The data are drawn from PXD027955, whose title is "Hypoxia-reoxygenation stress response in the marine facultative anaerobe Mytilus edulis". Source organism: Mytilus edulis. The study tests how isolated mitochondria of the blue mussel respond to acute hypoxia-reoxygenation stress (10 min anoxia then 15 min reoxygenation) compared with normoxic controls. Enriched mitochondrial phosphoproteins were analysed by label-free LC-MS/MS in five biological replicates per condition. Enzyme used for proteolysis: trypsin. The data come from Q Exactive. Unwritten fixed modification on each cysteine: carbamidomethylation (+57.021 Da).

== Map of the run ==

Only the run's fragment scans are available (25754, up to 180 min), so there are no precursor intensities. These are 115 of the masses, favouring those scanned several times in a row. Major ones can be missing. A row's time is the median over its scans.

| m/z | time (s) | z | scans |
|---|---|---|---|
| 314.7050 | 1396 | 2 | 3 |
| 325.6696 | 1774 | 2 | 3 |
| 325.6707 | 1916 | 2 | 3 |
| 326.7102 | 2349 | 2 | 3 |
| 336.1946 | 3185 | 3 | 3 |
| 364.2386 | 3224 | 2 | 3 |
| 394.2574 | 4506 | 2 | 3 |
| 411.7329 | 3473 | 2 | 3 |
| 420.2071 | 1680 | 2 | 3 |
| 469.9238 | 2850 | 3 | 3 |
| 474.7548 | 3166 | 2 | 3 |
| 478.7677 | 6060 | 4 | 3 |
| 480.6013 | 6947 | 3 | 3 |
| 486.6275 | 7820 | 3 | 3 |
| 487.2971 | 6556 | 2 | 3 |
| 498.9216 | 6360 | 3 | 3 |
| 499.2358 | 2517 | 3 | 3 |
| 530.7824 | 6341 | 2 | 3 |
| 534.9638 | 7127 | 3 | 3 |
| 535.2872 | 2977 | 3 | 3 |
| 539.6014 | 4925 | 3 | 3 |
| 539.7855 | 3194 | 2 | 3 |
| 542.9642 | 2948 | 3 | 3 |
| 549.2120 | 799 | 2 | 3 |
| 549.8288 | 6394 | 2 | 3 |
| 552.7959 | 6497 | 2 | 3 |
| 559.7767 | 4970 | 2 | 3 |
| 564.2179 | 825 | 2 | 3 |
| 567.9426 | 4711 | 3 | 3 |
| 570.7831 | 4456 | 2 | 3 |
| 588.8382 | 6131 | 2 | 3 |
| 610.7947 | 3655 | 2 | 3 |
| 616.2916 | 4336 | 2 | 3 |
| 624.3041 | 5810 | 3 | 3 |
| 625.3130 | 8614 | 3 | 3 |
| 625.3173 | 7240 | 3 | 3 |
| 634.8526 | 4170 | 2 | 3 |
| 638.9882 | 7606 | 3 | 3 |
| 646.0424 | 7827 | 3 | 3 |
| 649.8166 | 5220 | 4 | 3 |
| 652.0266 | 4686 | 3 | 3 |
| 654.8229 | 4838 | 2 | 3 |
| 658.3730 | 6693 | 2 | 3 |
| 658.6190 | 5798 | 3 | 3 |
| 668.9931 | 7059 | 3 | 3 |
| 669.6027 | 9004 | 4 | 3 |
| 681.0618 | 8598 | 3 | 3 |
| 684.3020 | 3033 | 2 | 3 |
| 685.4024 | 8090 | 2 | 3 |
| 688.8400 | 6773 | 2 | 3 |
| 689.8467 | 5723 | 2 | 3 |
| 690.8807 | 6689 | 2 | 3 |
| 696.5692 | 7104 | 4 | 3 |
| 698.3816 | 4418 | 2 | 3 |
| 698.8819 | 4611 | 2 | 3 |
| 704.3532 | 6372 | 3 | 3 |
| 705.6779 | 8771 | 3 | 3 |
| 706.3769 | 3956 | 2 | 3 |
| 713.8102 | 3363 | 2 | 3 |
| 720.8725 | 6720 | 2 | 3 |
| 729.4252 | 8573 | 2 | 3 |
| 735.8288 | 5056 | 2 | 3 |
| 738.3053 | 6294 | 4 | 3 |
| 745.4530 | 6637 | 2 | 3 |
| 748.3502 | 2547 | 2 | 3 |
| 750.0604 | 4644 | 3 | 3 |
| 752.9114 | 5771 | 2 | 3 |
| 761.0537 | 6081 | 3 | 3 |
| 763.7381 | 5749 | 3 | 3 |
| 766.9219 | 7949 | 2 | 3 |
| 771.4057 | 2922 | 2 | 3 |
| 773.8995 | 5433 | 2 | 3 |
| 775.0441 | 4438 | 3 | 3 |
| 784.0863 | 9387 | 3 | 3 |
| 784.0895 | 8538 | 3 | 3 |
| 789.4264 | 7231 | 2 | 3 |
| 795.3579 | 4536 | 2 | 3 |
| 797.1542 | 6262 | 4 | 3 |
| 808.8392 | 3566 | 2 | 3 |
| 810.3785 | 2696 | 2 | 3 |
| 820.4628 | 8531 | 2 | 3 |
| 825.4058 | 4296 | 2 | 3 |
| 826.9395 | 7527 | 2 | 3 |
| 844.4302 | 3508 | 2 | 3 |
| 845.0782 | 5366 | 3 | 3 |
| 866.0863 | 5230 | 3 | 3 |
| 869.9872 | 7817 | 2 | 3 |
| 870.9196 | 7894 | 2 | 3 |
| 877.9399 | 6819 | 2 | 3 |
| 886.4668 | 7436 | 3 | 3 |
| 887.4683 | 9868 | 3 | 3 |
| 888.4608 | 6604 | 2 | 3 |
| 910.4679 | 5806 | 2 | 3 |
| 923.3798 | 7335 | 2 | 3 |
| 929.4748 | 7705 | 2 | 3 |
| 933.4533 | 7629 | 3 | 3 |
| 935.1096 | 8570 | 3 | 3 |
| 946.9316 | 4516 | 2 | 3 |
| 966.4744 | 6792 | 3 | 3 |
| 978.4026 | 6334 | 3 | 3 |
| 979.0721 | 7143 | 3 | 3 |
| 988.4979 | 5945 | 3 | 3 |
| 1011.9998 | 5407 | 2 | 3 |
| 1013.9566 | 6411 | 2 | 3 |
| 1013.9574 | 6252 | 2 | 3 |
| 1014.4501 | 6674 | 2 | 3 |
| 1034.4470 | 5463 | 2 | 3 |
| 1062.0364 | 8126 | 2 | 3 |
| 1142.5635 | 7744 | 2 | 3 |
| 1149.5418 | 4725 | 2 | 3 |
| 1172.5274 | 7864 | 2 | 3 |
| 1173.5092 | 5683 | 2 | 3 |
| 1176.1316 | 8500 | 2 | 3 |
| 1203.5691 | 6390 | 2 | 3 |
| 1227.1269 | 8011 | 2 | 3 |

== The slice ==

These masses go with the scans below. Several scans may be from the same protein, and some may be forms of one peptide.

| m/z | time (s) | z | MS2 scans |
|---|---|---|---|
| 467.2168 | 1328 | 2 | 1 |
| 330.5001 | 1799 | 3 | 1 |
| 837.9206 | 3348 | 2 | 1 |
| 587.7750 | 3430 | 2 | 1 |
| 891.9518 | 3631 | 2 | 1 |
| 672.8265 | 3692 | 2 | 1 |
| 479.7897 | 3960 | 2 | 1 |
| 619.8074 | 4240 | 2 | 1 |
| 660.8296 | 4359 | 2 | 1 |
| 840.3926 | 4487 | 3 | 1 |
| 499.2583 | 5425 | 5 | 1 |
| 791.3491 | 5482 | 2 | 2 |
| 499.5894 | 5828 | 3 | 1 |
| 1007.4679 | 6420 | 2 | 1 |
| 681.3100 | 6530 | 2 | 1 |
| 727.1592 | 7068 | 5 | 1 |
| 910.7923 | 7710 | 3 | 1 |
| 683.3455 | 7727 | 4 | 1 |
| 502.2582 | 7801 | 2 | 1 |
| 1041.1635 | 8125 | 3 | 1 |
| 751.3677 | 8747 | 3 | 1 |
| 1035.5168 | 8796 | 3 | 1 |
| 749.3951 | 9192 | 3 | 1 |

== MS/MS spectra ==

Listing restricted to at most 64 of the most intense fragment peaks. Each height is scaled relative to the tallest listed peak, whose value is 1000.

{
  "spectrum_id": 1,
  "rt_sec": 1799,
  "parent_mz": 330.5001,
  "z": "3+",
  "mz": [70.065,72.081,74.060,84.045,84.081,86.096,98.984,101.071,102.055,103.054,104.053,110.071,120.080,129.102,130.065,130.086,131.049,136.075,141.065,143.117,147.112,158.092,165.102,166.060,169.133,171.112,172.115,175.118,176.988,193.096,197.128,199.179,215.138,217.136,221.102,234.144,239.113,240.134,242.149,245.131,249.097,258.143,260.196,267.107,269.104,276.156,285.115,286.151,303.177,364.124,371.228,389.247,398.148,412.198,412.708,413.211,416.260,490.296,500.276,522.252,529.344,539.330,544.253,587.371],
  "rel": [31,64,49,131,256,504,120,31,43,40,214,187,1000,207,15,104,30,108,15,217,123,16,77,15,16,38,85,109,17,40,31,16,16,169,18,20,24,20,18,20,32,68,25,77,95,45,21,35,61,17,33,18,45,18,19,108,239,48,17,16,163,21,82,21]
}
Likeliest peptide: FQGLMHEK
Estimated confidence: almost certain, 98%
Source protein: Protein NipSnap homolog 1,Protein NipSnap homolog 2,Protein NipSnap (MEDL_18451, A0A8S3R5M2)
Assignments:
74.060  y_1^2
84.045  immonium E-H2O
84.081  immonium K-NH3
86.096  immonium L/I
101.071  immonium Q
102.055  immonium E
104.053  immonium M
110.071  immonium H
120.080  immonium F
129.102  y_1-H2O
130.086  y_1-NH3
143.117  int(GL-CO)
147.112  y_1
171.112  int(GL)
217.136  int(LM-CO)
239.113  int(HE-CO)
245.131  int(LM)
249.097  int(HE-H2O)
258.143  y_2-H2O
267.107  int(HE)
269.104  int(MH)
276.156  y_2
398.148  int(MHE)
412.708  y_7-H2O^2
413.211  y_3
544.253  y_4

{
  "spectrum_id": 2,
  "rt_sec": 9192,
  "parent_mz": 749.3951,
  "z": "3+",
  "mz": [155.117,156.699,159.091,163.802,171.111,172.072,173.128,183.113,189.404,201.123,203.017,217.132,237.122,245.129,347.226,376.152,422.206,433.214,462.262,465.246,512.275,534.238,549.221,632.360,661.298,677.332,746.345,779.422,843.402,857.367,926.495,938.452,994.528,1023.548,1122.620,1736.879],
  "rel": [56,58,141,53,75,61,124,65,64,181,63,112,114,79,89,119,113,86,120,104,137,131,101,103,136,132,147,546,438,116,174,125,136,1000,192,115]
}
Likeliest peptide: IM(+15.99)DWVVTYVVPFFGLDSLK selected as M+1
Estimated confidence: highly likely, 90%
Close rivals: IMDW(+15.99)VVTYVVPFFGLDSLK selected as M+1 (less likely, 5%)
Localization is not certain.
Source protein: GPR158/179 extracellular domain-containing protein (MEDL_33437, A0A8S3SHR1)
Assignments under the best match:
159.091  immonium W
171.111  int(GL)
173.128  int(VT-CO)
183.113  int(VT-H2O)
201.123  int(VT)
217.132  int(PF-CO)
245.129  int(PF)
347.226  y_3
376.152  b_3
462.262  y_4
465.246  int(FFGL)
512.275  y_9^2
632.360  y_6
661.298  b_5
677.332  int(PFFGLD)
779.422  y_7
843.402  b_7-H2O
926.495  y_8
1023.548  y_9
1122.620  y_10

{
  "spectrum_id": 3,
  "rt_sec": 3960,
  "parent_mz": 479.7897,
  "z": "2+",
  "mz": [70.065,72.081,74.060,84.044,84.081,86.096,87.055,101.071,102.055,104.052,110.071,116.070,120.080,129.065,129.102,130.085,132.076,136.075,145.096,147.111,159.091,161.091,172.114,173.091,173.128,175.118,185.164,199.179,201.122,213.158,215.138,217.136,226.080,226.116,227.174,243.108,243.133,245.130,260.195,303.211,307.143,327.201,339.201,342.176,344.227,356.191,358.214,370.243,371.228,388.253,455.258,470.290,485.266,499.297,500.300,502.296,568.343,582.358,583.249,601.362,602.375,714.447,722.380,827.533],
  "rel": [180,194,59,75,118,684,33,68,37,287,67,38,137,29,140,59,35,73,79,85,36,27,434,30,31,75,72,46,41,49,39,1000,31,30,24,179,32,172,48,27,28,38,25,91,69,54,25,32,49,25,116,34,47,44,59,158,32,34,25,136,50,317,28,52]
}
Likeliest peptide: MILVNQIK
Estimated confidence: almost certain, 99%
Source protein: Dystroglycan 1 (MEDL_35925, A0A8S3T149)
Assignments:
72.081  immonium V
84.044  immonium Q-NH3
84.081  immonium K-NH3
86.096  immonium L/I
87.055  immonium N
101.071  immonium Q
104.052  immonium M
129.102  y_1-H2O
130.085  y_1-NH3
147.111  y_1
185.164  int(LV-CO)
199.179  int(IL-CO)
213.158  int(LV)
217.136  a_2
227.174  int(IL)
243.108  int(NQ)
245.130  b_2
260.195  y_2
327.201  int(LVN)
342.176  int(VNQ)
356.191  int(NQI)
358.214  b_3
370.243  y_3-H2O
371.228  y_3-NH3
388.253  y_3
455.258  int(LVNQ)
485.266  y_4-NH3
502.296  y_4
601.362  y_5
714.447  y_6
827.533  y_7

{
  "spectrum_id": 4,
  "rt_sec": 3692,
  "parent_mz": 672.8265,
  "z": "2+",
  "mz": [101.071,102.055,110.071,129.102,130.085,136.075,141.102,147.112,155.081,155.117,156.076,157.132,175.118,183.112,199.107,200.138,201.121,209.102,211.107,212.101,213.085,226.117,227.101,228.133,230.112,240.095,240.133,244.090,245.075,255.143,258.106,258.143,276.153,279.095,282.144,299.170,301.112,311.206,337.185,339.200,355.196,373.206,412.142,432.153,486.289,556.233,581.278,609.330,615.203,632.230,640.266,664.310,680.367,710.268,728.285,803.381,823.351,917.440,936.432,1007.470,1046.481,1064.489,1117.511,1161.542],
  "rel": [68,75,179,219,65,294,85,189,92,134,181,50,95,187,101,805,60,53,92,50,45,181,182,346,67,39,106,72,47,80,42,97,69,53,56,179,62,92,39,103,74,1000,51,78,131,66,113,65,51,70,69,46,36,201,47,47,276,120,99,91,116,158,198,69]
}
Likeliest peptide: NLAENEGMIPEK
Estimated confidence: almost certain, 99%
Source protein: MRPS35 (MEDL_56066, A0A8S3UMS9)
Assignments:
102.055  immonium E
129.102  y_1-H2O
130.085  y_1-NH3
147.112  y_1
199.107  int(PE-CO)
200.138  a_2
211.107  b_2-NH3
227.101  int(PE)
228.133  b_2
244.090  int(EN)
258.143  y_2-H2O
276.153  y_2
282.144  b_3-NH3
299.170  b_3
301.112  int(NEG)
355.196  y_3-H2O
373.206  y_3
432.153  int(NEGM)
486.289  y_4
664.310  precursor-NH3^2
917.440  y_8
1046.481  y_9
1117.511  y_10

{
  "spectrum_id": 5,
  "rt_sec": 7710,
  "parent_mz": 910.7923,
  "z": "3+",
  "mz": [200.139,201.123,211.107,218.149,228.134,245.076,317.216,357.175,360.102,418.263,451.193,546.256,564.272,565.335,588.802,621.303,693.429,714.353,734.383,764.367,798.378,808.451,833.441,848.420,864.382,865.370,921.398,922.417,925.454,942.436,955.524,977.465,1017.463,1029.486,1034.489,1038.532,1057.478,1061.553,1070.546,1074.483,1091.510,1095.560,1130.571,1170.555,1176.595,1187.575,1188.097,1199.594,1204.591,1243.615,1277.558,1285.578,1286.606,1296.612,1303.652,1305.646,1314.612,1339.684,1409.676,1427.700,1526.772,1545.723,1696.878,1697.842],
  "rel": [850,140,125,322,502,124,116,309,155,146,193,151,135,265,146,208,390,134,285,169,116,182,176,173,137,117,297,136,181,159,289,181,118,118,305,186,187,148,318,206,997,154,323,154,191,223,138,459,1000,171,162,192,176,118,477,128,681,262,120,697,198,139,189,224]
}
Likeliest peptide: NLENPSHELGLVLDEDFDKFTVAK
Estimated confidence: almost certain, 99%
Source protein: Dystroglycan 1 (MEDL_35925, A0A8S3T149)
Assignments:
200.139  a_2
201.123  y_2-NH3
211.107  b_2-NH3
218.149  y_2
228.134  b_2
245.076  int(DE)
317.216  y_3
357.175  b_3
360.102  int(DED)
418.263  y_4
451.193  int(PSHE)
546.256  b_10^2
564.272  int(PSHEL)
565.335  y_5
693.429  y_6
714.353  y_12^2
808.451  y_7
921.398  b_8
955.524  y_8
1017.463  b_9-NH3
1034.489  b_9
1038.532  y_18^2
1070.546  y_9
1074.483  b_10-NH3
1091.510  b_10
1130.571  y_20^2
1176.595  a_11
1187.575  b_11-NH3
1199.594  y_10
1204.591  b_11
1243.615  y_22-NH3^2
1296.612  y_11-H2O
1303.652  b_12
1314.612  y_11
1409.676  y_12-H2O
1427.700  y_12
1526.772  y_13
1696.878  y_15

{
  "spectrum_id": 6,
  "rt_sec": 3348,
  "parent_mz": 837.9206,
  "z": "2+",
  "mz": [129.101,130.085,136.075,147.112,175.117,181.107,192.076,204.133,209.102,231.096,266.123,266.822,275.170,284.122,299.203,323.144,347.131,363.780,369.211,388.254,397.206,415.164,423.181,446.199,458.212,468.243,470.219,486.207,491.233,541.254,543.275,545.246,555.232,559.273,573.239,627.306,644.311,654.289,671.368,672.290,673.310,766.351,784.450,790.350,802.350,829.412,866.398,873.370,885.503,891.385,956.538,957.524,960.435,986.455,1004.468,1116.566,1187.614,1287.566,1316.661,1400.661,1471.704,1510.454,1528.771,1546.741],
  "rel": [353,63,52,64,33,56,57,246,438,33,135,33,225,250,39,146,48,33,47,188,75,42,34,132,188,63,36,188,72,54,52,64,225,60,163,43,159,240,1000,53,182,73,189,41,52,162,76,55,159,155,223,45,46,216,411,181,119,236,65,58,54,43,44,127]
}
Likeliest peptide: KTEEACATLPGELAGK
Estimated confidence: almost certain, 99%
Source protein: E2.7.3.3 (MEDL_17600, A0A8S3R8F7)
Assignments:
129.101  y_1-H2O
130.085  y_1-NH3
147.112  y_1
204.133  y_2
231.096  int(TE)
275.170  y_3
284.122  int(PGE)
369.211  int(TLPG)
388.254  y_4
397.206  int(LPGE)
446.199  b_8^2
468.243  int(PGELA)
470.219  b_4-H2O
541.254  b_5-H2O
559.273  b_5
671.368  y_7
784.450  y_8
790.350  b_7
829.412  precursor-NH3^2
873.370  b_8-H2O
885.503  y_9
891.385  b_8
956.538  y_10
986.455  b_9-H2O
1004.468  b_9
1116.566  y_11
1187.614  y_12
1287.566  b_12
1316.661  y_13
1400.661  b_13
1471.704  b_14
1546.741  y_15

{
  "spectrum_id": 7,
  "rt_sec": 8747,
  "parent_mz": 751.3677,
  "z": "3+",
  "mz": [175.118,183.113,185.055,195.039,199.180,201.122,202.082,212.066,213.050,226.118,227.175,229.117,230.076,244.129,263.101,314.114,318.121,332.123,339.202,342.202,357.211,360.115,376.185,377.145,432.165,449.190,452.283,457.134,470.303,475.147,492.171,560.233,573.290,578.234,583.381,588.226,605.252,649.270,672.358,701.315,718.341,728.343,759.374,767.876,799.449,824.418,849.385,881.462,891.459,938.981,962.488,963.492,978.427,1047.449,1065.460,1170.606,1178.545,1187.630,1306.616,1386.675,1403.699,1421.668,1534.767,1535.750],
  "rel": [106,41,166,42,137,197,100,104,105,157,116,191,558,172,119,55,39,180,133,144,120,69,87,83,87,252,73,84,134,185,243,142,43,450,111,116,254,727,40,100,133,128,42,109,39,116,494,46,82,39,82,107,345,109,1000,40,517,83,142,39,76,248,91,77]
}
Likeliest peptide: DNFDLIIDKLSEVTAENCR
Estimated confidence: almost certain, 99%
Source protein: GPR158/179 extracellular domain-containing protein (MEDL_33437, A0A8S3SHR1)
Assignments:
175.118  y_1
183.113  int(LS-H2O)
199.180  int(LI-CO)
201.122  int(LS)
202.082  a_2
212.066  b_2-H2O
213.050  b_2-NH3
227.175  int(LI)
229.117  int(DL)
230.076  b_2
244.129  int(DK)
263.101  int(FD)
318.121  y_2-NH3
342.202  int(DLI)
357.211  int(IDK)
360.115  b_3-NH3
376.185  int(FDL)
377.145  b_3
432.165  y_3-NH3
449.190  y_3
475.147  b_4-NH3
492.171  b_4
578.234  y_4
588.226  b_5-NH3
605.252  b_5
649.270  y_5
701.315  b_6-NH3
718.341  b_6
767.876  y_13^2
824.418  y_14^2
849.385  y_7
978.427  y_8
1047.449  y_9-H2O
1065.460  y_9
1170.606  b_10-NH3
1178.545  y_10
1187.630  b_10
1386.675  b_12-NH3
1403.699  b_12
1421.668  y_12

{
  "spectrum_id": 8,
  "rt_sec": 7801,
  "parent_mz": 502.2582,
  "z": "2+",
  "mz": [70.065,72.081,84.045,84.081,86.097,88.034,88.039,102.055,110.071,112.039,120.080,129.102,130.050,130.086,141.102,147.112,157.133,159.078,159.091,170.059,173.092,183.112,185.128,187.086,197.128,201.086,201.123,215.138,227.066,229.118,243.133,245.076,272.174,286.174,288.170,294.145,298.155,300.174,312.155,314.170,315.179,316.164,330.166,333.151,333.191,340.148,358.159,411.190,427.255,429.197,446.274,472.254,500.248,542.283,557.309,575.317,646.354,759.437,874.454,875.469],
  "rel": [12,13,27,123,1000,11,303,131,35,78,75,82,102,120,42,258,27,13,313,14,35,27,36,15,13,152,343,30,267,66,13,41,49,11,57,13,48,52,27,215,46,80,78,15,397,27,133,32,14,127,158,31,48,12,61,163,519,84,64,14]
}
Likeliest peptide: (+42.01)-SDLAELWK
Estimated confidence: almost certain, 99%
Source protein: E2.7.3.3 (MEDL_17600, A0A8S3R8F7)
Assignments:
84.045  immonium E-H2O
84.081  immonium K-NH3
86.097  immonium L/I
88.039  immonium D
102.055  a_1
129.102  y_1-H2O
130.050  b_1
130.086  y_1-NH3
147.112  y_1
157.133  int(LA-CO)
159.091  immonium W
173.092  int(AE-CO)
185.128  int(LA)
201.086  int(AE)
201.123  int(DL-CO)
215.138  int(EL-CO)
227.066  b_2-H2O
229.118  int(DL)
243.133  int(EL)
245.076  b_2
314.170  int(LAE)
315.179  y_2-H2O
316.164  y_2-NH3
330.166  a_3
333.191  y_2
340.148  b_3-H2O
358.159  b_3
411.190  b_4-H2O
427.255  int(LAEL)
429.197  b_4
446.274  y_3
500.248  int(AELW)
557.309  y_4-H2O
575.317  y_4
646.354  y_5
759.437  y_6

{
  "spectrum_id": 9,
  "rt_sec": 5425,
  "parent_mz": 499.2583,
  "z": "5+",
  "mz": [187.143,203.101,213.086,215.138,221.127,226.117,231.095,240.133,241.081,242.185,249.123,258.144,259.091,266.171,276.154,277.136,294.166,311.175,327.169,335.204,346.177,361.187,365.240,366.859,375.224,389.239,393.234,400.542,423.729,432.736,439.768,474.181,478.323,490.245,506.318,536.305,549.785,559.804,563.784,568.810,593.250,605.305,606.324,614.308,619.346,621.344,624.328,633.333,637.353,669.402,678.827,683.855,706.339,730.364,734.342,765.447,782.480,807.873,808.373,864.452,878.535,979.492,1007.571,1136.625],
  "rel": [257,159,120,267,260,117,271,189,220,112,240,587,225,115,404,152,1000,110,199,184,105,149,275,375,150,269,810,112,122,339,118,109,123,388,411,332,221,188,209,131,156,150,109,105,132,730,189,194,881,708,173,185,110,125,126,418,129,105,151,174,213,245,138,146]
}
Likeliest peptide: none found

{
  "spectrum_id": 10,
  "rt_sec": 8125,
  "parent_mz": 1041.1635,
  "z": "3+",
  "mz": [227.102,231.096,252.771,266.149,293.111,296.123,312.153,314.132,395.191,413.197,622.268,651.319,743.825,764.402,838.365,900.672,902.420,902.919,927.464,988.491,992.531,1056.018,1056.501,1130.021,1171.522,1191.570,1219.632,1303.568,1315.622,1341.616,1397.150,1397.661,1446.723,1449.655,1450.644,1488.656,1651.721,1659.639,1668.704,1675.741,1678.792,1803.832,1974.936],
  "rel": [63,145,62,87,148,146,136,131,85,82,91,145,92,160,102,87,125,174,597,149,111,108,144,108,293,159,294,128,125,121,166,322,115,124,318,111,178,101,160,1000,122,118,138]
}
Likeliest peptide: ETVYEIQFHAVKPEFMEDYLNQFSR selected as M+1
Estimated confidence: more likely than not, 75%
Close rivals: ETVYEIQ(+0.98)FHAVKPEFMEDYLNQFSR (less likely, 15%)
A deamidated peptide is hard to tell from a heavier isotope of the unmodified one.
Source protein: Protein NipSnap homolog 1,Protein NipSnap homolog 2,Protein NipSnap (MEDL_18451, A0A8S3R5M2)
Assignments under the best match:
227.102  int(PE)
231.096  b_2
293.111  int(YE)
312.153  b_3-H2O
622.268  b_5
651.319  y_5
764.402  y_6
838.365  y_13^2
902.420  y_14^2
902.919  y_14^2 M+1
927.464  y_7
1171.522  y_9
1449.655  y_11
1675.741  y_13
1803.832  y_14

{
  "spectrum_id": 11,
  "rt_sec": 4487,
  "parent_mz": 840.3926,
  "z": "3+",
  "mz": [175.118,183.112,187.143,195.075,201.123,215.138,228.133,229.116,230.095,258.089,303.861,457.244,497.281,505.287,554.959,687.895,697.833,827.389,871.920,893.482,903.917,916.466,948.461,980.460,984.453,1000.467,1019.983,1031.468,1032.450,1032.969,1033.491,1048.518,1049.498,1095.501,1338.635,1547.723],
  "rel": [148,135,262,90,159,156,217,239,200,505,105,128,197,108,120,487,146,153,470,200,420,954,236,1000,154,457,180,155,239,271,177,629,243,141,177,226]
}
Likeliest peptide: IDINPCPVSEGNKDPNM(+15.99)FAGTAR
Estimated confidence: highly likely, 90%
Source protein: GPR158/179 extracellular domain-containing protein (MEDL_33437, A0A8S3SHR1)
Assignments:
175.118  y_1
201.123  a_2
229.116  b_2
457.244  y_5-H2O
697.833  y_13^2
871.920  y_17-CH4SO^2
903.917  y_17^2
980.460  y_9
1000.467  y_19-CH4SO^2
1032.450  y_19^2
1095.501  y_10

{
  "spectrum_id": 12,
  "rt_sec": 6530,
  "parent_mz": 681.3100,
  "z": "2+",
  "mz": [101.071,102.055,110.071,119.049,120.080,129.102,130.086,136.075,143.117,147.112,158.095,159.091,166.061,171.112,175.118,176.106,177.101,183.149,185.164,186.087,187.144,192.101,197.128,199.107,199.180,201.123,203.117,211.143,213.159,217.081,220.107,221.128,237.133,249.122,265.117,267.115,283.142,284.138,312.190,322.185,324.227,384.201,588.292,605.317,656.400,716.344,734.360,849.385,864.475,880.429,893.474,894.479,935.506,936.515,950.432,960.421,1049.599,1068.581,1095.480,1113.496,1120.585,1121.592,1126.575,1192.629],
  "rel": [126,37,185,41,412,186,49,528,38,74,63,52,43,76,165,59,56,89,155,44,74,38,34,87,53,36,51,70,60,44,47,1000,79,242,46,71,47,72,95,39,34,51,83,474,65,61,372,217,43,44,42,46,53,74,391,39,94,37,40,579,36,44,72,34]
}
Likeliest peptide: TFYTDEPWFR
Estimated confidence: almost certain, 99%
Source protein: GPR158/179 extracellular domain-containing protein (MEDL_33437, A0A8S3SHR1)
Assignments:
102.055  immonium E
120.080  immonium F
136.075  immonium Y
159.091  immonium W
175.118  y_1
217.081  int(TD)
221.128  a_2
249.122  b_2
265.117  int(YT)
284.138  int(PW)
322.185  y_2
588.292  y_4-NH3
605.317  y_4
716.344  y_5-H2O
734.360  y_5
849.385  y_6
950.432  y_7
1095.480  y_8-H2O
1113.496  y_8

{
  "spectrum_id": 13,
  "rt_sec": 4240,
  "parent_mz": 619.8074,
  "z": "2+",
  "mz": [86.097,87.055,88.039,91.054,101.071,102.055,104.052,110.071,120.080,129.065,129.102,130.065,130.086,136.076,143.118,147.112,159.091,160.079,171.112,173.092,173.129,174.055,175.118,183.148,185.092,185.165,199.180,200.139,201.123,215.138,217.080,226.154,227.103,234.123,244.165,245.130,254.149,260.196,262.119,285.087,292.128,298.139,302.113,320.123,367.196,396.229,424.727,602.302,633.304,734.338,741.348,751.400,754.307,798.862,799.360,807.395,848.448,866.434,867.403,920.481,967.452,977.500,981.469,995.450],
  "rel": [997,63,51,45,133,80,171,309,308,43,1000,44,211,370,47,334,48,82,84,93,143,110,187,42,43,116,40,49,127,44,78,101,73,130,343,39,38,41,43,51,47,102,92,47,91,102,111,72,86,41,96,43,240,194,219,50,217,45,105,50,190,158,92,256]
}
Likeliest peptide: not identified

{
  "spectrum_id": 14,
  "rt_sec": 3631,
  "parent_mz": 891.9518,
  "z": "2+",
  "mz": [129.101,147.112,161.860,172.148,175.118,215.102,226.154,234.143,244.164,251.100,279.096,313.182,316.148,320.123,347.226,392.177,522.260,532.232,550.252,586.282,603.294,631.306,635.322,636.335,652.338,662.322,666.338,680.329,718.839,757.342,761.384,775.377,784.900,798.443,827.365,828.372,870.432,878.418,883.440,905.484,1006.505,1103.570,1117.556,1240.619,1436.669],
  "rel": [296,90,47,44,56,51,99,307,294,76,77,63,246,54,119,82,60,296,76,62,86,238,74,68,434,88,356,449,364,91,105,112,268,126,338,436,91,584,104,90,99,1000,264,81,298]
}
Likeliest peptide: VDTINHPKPDFGDISK
Estimated confidence: almost certain, 99%
Source protein: E2.7.3.3 (MEDL_17600, A0A8S3R8F7)
Assignments:
129.101  y_1-H2O
147.112  y_1
215.102  b_2
226.154  int(PK)
234.143  y_2
316.148  b_3
320.123  int(DFG)
347.226  y_3
652.338  a_6
662.322  b_6-H2O
666.338  y_6
680.329  b_6
718.839  b_13^2
775.377  b_14^2
784.900  y_14^2
878.418  y_8
883.440  precursor-NH3^2
905.484  b_8
1006.505  y_9
1103.570  y_10
1117.556  b_10
1240.619  y_11
1436.669  b_13

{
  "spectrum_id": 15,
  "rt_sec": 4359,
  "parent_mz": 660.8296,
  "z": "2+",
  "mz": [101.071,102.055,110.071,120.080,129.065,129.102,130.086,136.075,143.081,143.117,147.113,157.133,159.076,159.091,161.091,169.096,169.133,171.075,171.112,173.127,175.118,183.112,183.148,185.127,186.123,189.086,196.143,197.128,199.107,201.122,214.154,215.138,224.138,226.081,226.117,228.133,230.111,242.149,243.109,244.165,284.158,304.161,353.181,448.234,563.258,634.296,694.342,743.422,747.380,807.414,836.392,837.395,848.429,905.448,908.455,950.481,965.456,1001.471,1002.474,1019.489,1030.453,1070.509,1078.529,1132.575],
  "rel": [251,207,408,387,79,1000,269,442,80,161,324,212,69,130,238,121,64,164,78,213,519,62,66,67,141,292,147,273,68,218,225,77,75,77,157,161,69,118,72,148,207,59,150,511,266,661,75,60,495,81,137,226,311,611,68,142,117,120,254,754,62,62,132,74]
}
Likeliest peptide: TSLNGTLADCIR
Estimated confidence: almost certain, 99%
Source protein: E2.7.3.3 (MEDL_17600, A0A8S3R8F7)
Assignments:
157.133  int(LA-CO)
159.076  int(GT)
161.091  a_2
171.075  b_2-H2O
173.127  int(SL-CO)
175.118  y_1
183.112  int(SL-H2O)
185.127  int(LA)
189.086  b_2
197.128  int(TL-H2O)
201.122  int(SL)
215.138  int(TL)
228.133  int(LN)
284.158  b_3-H2O
448.234  y_3
563.258  y_4
634.296  y_5
747.380  y_6
848.429  y_7
905.448  y_8
1001.471  y_9-H2O
1019.489  y_9
1132.575  y_10

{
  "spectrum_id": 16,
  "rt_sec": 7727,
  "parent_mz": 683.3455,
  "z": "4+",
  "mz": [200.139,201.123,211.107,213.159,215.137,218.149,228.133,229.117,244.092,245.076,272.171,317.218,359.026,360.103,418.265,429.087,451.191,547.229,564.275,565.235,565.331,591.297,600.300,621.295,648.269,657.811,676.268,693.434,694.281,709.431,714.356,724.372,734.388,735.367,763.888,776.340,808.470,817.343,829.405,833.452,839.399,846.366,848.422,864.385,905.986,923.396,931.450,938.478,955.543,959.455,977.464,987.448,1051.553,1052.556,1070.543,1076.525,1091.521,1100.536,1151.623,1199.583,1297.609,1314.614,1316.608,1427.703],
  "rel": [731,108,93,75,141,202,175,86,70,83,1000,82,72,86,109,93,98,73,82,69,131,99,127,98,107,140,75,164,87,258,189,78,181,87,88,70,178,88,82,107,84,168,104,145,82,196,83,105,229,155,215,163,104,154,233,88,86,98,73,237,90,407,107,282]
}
Same neutral mass as scan 5, at another charge and at about the same time. Recurring here: scan 5's y_4, y_5, y_6, y_9, y_10, y_11, y_12 and y_12^2.
Likeliest peptide: NLENPSHELGLVLDEDFDKFTVAK
Estimated confidence: almost certain, 99%
Source protein: Dystroglycan 1 (MEDL_35925, A0A8S3T149)
Assignments:
200.139  a_2
201.123  y_2-NH3
211.107  b_2-NH3
213.159  int(LV)
218.149  y_2
228.133  b_2
229.117  int(LD)
244.092  int(EN)
245.076  int(DE)
317.218  y_3
360.103  int(DED)
418.265  y_4
451.191  int(PSHE)
564.275  int(PSHEL)
565.331  y_5
591.297  y_10-H2O^2
600.300  y_10^2
621.295  int(PSHELG)
657.811  y_11^2
693.434  y_6
714.356  y_12^2
763.888  y_13^2
1070.543  y_9
1091.521  b_10
1199.583  y_10
1297.609  y_11-NH3
1314.614  y_11
1427.703  y_12

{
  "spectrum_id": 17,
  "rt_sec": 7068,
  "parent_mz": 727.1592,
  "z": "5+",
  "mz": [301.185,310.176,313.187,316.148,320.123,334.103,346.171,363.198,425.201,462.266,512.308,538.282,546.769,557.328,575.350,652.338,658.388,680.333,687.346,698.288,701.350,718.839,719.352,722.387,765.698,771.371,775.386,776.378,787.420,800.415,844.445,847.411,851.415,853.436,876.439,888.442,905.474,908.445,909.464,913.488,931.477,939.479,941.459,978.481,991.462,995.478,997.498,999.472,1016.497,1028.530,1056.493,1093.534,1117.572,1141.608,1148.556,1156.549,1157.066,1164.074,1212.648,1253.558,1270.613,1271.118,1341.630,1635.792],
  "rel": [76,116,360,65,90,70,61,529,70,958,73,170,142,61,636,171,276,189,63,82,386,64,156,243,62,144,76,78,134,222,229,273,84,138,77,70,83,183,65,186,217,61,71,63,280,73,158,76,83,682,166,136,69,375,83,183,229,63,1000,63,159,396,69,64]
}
Relative to scan 14, this peptide measures about 1848.87 Da heavier. Shared peaks include scan 14's b_3, b_6, b_8, b_10, b_13^2 and b_14^2.
Likeliest peptide: VDTINHPKPDFGDISKLDFGDIDPSGEM(+15.99)IVSTR
Estimated confidence: almost certain, 99%
Source protein: E2.7.3.3 (MEDL_17600, A0A8S3R8F7)
Assignments:
316.148  b_3
320.123  int(DFG)
334.103  int(GEM(+15.99))
346.171  y_3-NH3
363.198  y_3
462.266  y_4
546.769  y_10^2
575.350  y_5
652.338  a_6
658.388  y_6-CH4SO
680.333  b_6
718.839  b_13^2
722.387  y_6
771.371  b_21^3
775.386  b_14^2
844.445  y_8-CH4SO
847.411  b_23^3
851.415  y_7
888.442  b_8-NH3
905.474  b_8
908.445  y_8
931.477  y_9-CH4SO
939.479  b_17^2
995.478  y_9
1028.530  y_10-CH4SO
1117.572  b_10
1156.549  b_21^2
1270.613  b_23^2
1271.118  b_23^2 M+1

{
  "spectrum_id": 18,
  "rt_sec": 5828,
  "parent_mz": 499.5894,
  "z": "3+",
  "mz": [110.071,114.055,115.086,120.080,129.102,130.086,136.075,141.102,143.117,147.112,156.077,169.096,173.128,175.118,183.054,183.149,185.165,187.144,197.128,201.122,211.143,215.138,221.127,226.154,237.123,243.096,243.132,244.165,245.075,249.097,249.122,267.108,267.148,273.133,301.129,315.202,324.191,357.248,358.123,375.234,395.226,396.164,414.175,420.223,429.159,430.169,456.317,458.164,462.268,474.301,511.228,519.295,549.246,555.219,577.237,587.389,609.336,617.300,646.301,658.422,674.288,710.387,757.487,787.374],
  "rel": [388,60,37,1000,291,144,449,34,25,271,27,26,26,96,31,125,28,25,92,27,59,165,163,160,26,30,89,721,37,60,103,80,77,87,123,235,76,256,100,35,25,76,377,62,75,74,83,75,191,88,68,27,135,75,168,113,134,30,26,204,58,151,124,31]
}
Likeliest peptide: FEHYPLTFFAPK
Estimated confidence: almost certain, 99%
Source protein: GPR158/179 extracellular domain-containing protein (MEDL_33437, A0A8S3SHR1)
Assignments:
110.071  immonium H
120.080  immonium F
129.102  y_1-H2O
130.086  y_1-NH3
136.075  immonium Y
141.102  int(AP-CO)
147.112  y_1
169.096  int(AP)
183.149  int(PL-CO)
187.144  int(LT-CO)
197.128  int(LT-H2O)
211.143  int(PL)
215.138  int(LT)
226.154  y_2-H2O
244.165  y_2
249.097  int(EH-H2O)
249.122  a_2
267.108  int(EH)
273.133  int(HY-CO)
301.129  int(HY)
315.202  y_3
396.164  b_3-H2O
414.175  b_3
430.169  int(EHY)
462.268  y_4
549.246  a_4
577.237  b_4
609.336  y_5
674.288  b_5
710.387  y_6
787.374  b_6

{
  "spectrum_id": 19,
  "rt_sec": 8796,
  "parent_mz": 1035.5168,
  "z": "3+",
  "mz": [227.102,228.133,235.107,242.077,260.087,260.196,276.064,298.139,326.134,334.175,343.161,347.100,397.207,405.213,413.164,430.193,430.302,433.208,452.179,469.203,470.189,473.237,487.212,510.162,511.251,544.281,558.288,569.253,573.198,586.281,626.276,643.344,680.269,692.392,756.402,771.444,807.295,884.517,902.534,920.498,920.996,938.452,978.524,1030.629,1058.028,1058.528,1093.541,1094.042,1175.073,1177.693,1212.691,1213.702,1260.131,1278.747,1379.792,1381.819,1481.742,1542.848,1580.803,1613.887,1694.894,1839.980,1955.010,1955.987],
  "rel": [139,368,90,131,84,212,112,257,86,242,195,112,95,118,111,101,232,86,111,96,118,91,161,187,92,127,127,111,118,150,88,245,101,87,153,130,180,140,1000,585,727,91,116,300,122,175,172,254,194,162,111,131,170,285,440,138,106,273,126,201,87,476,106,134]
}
Likeliest peptide: NLDSGVGLYACDPEAYTTFKPLFDAVIK
Estimated confidence: almost certain, 99%
Source protein: E2.7.3.3 (MEDL_17600, A0A8S3R8F7)
Assignments:
227.102  int(PE)
228.133  b_2
235.107  int(YA)
242.077  int(DSG-H2O)
260.087  int(DSG)
260.196  y_2
276.064  int(CD)
298.139  int(PEA)
326.134  b_3-NH3
334.175  int(GLY)
343.161  b_3
347.100  int(ACD)
405.213  int(GLYA)
413.164  b_4-NH3
430.193  b_4
430.302  y_4
433.208  int(FDAV)
469.203  b_5-H2O
470.189  b_5-NH3
473.237  int(PLFD)
487.212  b_5
510.162  int(YACD)
558.288  a_6
569.253  b_6-NH3
586.281  b_6
626.276  b_7-NH3
643.344  int(PLFDAV)
692.392  y_6
884.517  y_8-H2O
902.534  y_8
920.498  y_16^2
920.996  y_16^2 M+1
1030.629  y_9
1058.028  y_18^2
1058.528  y_18^2 M+1
1093.541  y_19^2
1094.042  y_19^2 M+1
1175.073  y_20^2
1177.693  y_10
1260.131  y_22^2
1278.747  y_11
1379.792  y_12
1542.848  y_13
1613.887  y_14
1839.980  y_16
1955.010  y_17

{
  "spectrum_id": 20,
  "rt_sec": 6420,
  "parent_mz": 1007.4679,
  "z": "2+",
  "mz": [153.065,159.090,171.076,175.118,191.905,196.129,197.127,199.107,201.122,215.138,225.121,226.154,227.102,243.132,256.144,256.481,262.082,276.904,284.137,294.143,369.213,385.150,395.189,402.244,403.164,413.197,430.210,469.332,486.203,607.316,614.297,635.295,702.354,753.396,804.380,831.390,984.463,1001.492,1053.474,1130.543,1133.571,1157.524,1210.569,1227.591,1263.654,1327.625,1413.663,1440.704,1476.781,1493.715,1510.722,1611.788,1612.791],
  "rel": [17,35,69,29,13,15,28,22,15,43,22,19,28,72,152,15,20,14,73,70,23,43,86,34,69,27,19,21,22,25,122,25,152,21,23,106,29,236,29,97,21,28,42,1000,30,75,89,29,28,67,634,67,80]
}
Likeliest peptide: ELCTPWPEGLEGNEINR
Estimated confidence: almost certain, 99%
Source protein: MRPS35 (MEDL_56066, A0A8S3UMS9)
Assignments:
159.090  immonium W
175.118  y_1
199.107  int(TP)
215.138  a_2
225.121  b_2-H2O
227.102  int(PE)
243.132  b_2
256.144  int(PW-CO)
262.082  int(CT)
284.137  int(PW)
385.150  b_3-H2O
402.244  y_3
403.164  b_3
486.203  b_4-H2O
614.297  y_11^2
702.354  y_6
831.390  y_7
984.463  y_9-NH3
1001.492  y_9
1130.543  y_10
1210.569  y_11-NH3
1227.591  y_11
1413.663  y_12
1493.715  y_13-NH3
1510.722  y_13
1611.788  y_14
1612.791  y_14 M+1

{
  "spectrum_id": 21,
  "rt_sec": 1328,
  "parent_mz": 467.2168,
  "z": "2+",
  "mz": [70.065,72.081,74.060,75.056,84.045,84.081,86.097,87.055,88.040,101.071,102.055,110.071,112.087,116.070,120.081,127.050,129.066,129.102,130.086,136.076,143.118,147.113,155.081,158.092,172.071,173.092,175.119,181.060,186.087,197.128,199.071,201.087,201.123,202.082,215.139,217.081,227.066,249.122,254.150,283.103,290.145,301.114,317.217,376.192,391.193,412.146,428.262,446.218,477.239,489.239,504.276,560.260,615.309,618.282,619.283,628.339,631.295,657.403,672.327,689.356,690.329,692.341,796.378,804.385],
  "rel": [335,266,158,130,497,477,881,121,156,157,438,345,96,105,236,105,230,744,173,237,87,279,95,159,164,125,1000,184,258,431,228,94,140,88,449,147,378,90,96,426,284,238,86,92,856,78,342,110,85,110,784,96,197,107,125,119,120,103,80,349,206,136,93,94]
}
Likeliest peptide: EDGQLTDR
Estimated confidence: almost certain, 99%
Source protein: Dystroglycan 1 (MEDL_35925, A0A8S3T149)
Assignments:
74.060  immonium T
84.045  immonium E-H2O
86.097  immonium L/I
88.040  immonium D
101.071  immonium Q
102.055  a_1
112.087  immonium R-NH3
158.092  y_1-NH3
175.119  y_1
217.081  a_2
227.066  b_2-H2O
290.145  y_2
301.114  int(DGQ)
391.193  y_3
412.146  b_4-H2O
504.276  y_4
615.309  y_5-NH3
672.327  y_6-NH3
689.356  y_6
804.385  y_7

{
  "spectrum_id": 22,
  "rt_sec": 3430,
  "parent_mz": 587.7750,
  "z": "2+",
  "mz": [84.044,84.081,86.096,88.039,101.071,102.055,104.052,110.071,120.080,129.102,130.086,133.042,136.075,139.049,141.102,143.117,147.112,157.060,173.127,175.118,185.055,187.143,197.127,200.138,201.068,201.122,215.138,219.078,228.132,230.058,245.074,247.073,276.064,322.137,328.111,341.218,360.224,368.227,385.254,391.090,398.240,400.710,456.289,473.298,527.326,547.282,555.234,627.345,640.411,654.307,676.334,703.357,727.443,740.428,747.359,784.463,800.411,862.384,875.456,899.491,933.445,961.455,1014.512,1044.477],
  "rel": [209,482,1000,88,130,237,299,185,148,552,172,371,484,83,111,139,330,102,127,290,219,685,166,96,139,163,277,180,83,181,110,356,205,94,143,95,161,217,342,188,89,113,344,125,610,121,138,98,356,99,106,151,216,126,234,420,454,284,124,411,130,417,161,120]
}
Likeliest peptide: CDDGSLAAPIR
Estimated confidence: highly likely, 90%
Source protein: Dystroglycan 1 (MEDL_35925, A0A8S3T149)
Assignments:
86.096  immonium L/I
88.039  immonium D
133.042  a_1
175.118  y_1
276.064  b_2
368.227  y_3-NH3
385.254  y_3
391.090  b_3
456.289  y_4
527.326  y_5
640.411  y_6
727.443  y_7
784.463  y_8
899.491  y_9
1014.512  y_10

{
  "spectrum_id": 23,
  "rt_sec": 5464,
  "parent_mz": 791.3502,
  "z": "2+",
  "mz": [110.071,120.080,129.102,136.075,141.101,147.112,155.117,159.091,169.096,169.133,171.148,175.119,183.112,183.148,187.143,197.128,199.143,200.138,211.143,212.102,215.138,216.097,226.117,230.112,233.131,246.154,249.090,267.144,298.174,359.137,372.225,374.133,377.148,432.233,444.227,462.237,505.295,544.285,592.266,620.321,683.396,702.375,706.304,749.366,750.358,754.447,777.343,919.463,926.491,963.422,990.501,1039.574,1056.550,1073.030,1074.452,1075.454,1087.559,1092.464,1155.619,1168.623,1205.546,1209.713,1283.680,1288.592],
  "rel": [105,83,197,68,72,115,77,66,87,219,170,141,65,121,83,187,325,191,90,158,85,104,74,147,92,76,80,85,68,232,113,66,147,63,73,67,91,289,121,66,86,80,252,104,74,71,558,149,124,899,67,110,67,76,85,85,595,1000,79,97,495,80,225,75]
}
Likeliest peptide: AGTM(+15.99)IEWANCWAR
Estimated confidence: almost certain, 99%
Source protein: Protein NipSnap homolog 1,Protein NipSnap homolog 2,Protein NipSnap (MEDL_18451, A0A8S3R5M2)
Assignments:
159.091  immonium W
175.119  y_1
212.102  b_3-H2O
230.112  b_3
246.154  y_2
249.090  int(TM(+15.99))
359.137  b_4-H2O
377.148  b_4
432.233  y_3
592.266  y_4
706.304  y_5
777.343  y_6
963.422  y_7
1074.452  y_8-H2O
1075.454  y_8-H2O M+1
1092.464  y_8
1205.546  y_9
1288.592  y_10-CH4SO

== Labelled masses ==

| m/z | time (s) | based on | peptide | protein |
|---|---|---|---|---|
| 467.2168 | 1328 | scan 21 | EDGQLTDR | Dystroglycan 1 (A0A8S3T149) |
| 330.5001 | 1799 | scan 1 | FQGLMHEK | Protein NipSnap homolog 1,Protein NipSnap homolog 2,Protein NipSnap (A0A8S3R5M2) |
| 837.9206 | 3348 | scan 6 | KTEEACATLPGELAGK | E2.7.3.3 (A0A8S3R8F7) |
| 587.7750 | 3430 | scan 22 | CDDGSLAAPIR | Dystroglycan 1 (A0A8S3T149) |
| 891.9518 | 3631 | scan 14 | VDTINHPKPDFGDISK | E2.7.3.3 (A0A8S3R8F7) |
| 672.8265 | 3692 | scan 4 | NLAENEGMIPEK | MRPS35 (A0A8S3UMS9) |
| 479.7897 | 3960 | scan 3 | MILVNQIK | Dystroglycan 1 (A0A8S3T149) |
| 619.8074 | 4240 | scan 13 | not assigned | - |
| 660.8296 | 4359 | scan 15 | TSLNGTLADCIR | E2.7.3.3 (A0A8S3R8F7) |
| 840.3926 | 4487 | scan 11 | IDINPCPVSEGNKDPNM(+15.99)FAGTAR | GPR158/179 extracellular domain-containing protein (A0A8S3SHR1) |
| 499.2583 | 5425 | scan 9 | not assigned | - |
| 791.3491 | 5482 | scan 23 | AGTM(+15.99)IEWANCWAR | Protein NipSnap homolog 1,Protein NipSnap homolog 2,Protein NipSnap (A0A8S3R5M2) |
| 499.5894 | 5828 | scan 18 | FEHYPLTFFAPK | GPR158/179 extracellular domain-containing protein (A0A8S3SHR1) |
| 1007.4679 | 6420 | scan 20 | ELCTPWPEGLEGNEINR | MRPS35 (A0A8S3UMS9) |
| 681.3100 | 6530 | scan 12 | TFYTDEPWFR | GPR158/179 extracellular domain-containing protein (A0A8S3SHR1) |
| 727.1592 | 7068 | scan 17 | VDTINHPKPDFGDISKLDFGDIDPSGEM(+15.99)IVSTR | E2.7.3.3 (A0A8S3R8F7) |
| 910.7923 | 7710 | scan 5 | NLENPSHELGLVLDEDFDKFTVAK | Dystroglycan 1 (A0A8S3T149) |
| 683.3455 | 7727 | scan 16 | NLENPSHELGLVLDEDFDKFTVAK | Dystroglycan 1 (A0A8S3T149) |
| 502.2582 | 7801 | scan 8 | (+42.01)-SDLAELWK | E2.7.3.3 (A0A8S3R8F7) |
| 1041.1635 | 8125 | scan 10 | ETVYEIQFHAVKPEFMEDYLNQFSR selected as M+1 (uncertain) | Protein NipSnap homolog 1,Protein NipSnap homolog 2,Protein NipSnap (A0A8S3R5M2) |
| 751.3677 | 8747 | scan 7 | DNFDLIIDKLSEVTAENCR | GPR158/179 extracellular domain-containing protein (A0A8S3SHR1) |
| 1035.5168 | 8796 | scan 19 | NLDSGVGLYACDPEAYTTFKPLFDAVIK | E2.7.3.3 (A0A8S3R8F7) |
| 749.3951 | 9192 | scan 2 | IM(+15.99)DWVVTYVVPFFGLDSLK selected as M+1 (site uncertain) | GPR158/179 extracellular domain-containing protein (A0A8S3SHR1) |

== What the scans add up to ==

- Scans 1, 10 and 23: 3 peptides of Protein NipSnap homolog 1,Protein NipSnap homolog 2,Protein NipSnap (MEDL_18451, A0A8S3R5M2). These scans cover residues 66-98 and 190-202 of its 280 residues.
- Scans 2, 7, 11, 12 and 18: 5 peptides of GPR158/179 extracellular domain-containing protein (MEDL_33437, A0A8S3SHR1). These scans cover residues 4-22, 299-321, 622-631, 665-676 and 693-711 of its 841 residues.
- Scans 3, 5, 16, 21 and 22: 4 peptides of Dystroglycan 1 (MEDL_35925, A0A8S3T149). These scans cover residues 449-459, 566-589, 591-598 and 648-655 of its 869 residues.
- Scans 4 and 20: 2 peptides of MRPS35 (MEDL_56066, A0A8S3UMS9). These scans cover residues 104-115 and 144-160 of its 310 residues.
- Scans 6, 8, 14, 15, 17 and 19: 6 peptides of E2.7.3.3 (MEDL_17600, A0A8S3R8F7). These scans cover residues 2-9, 41-52, 57-84, 89-121 and 148-163 of its 352 residues.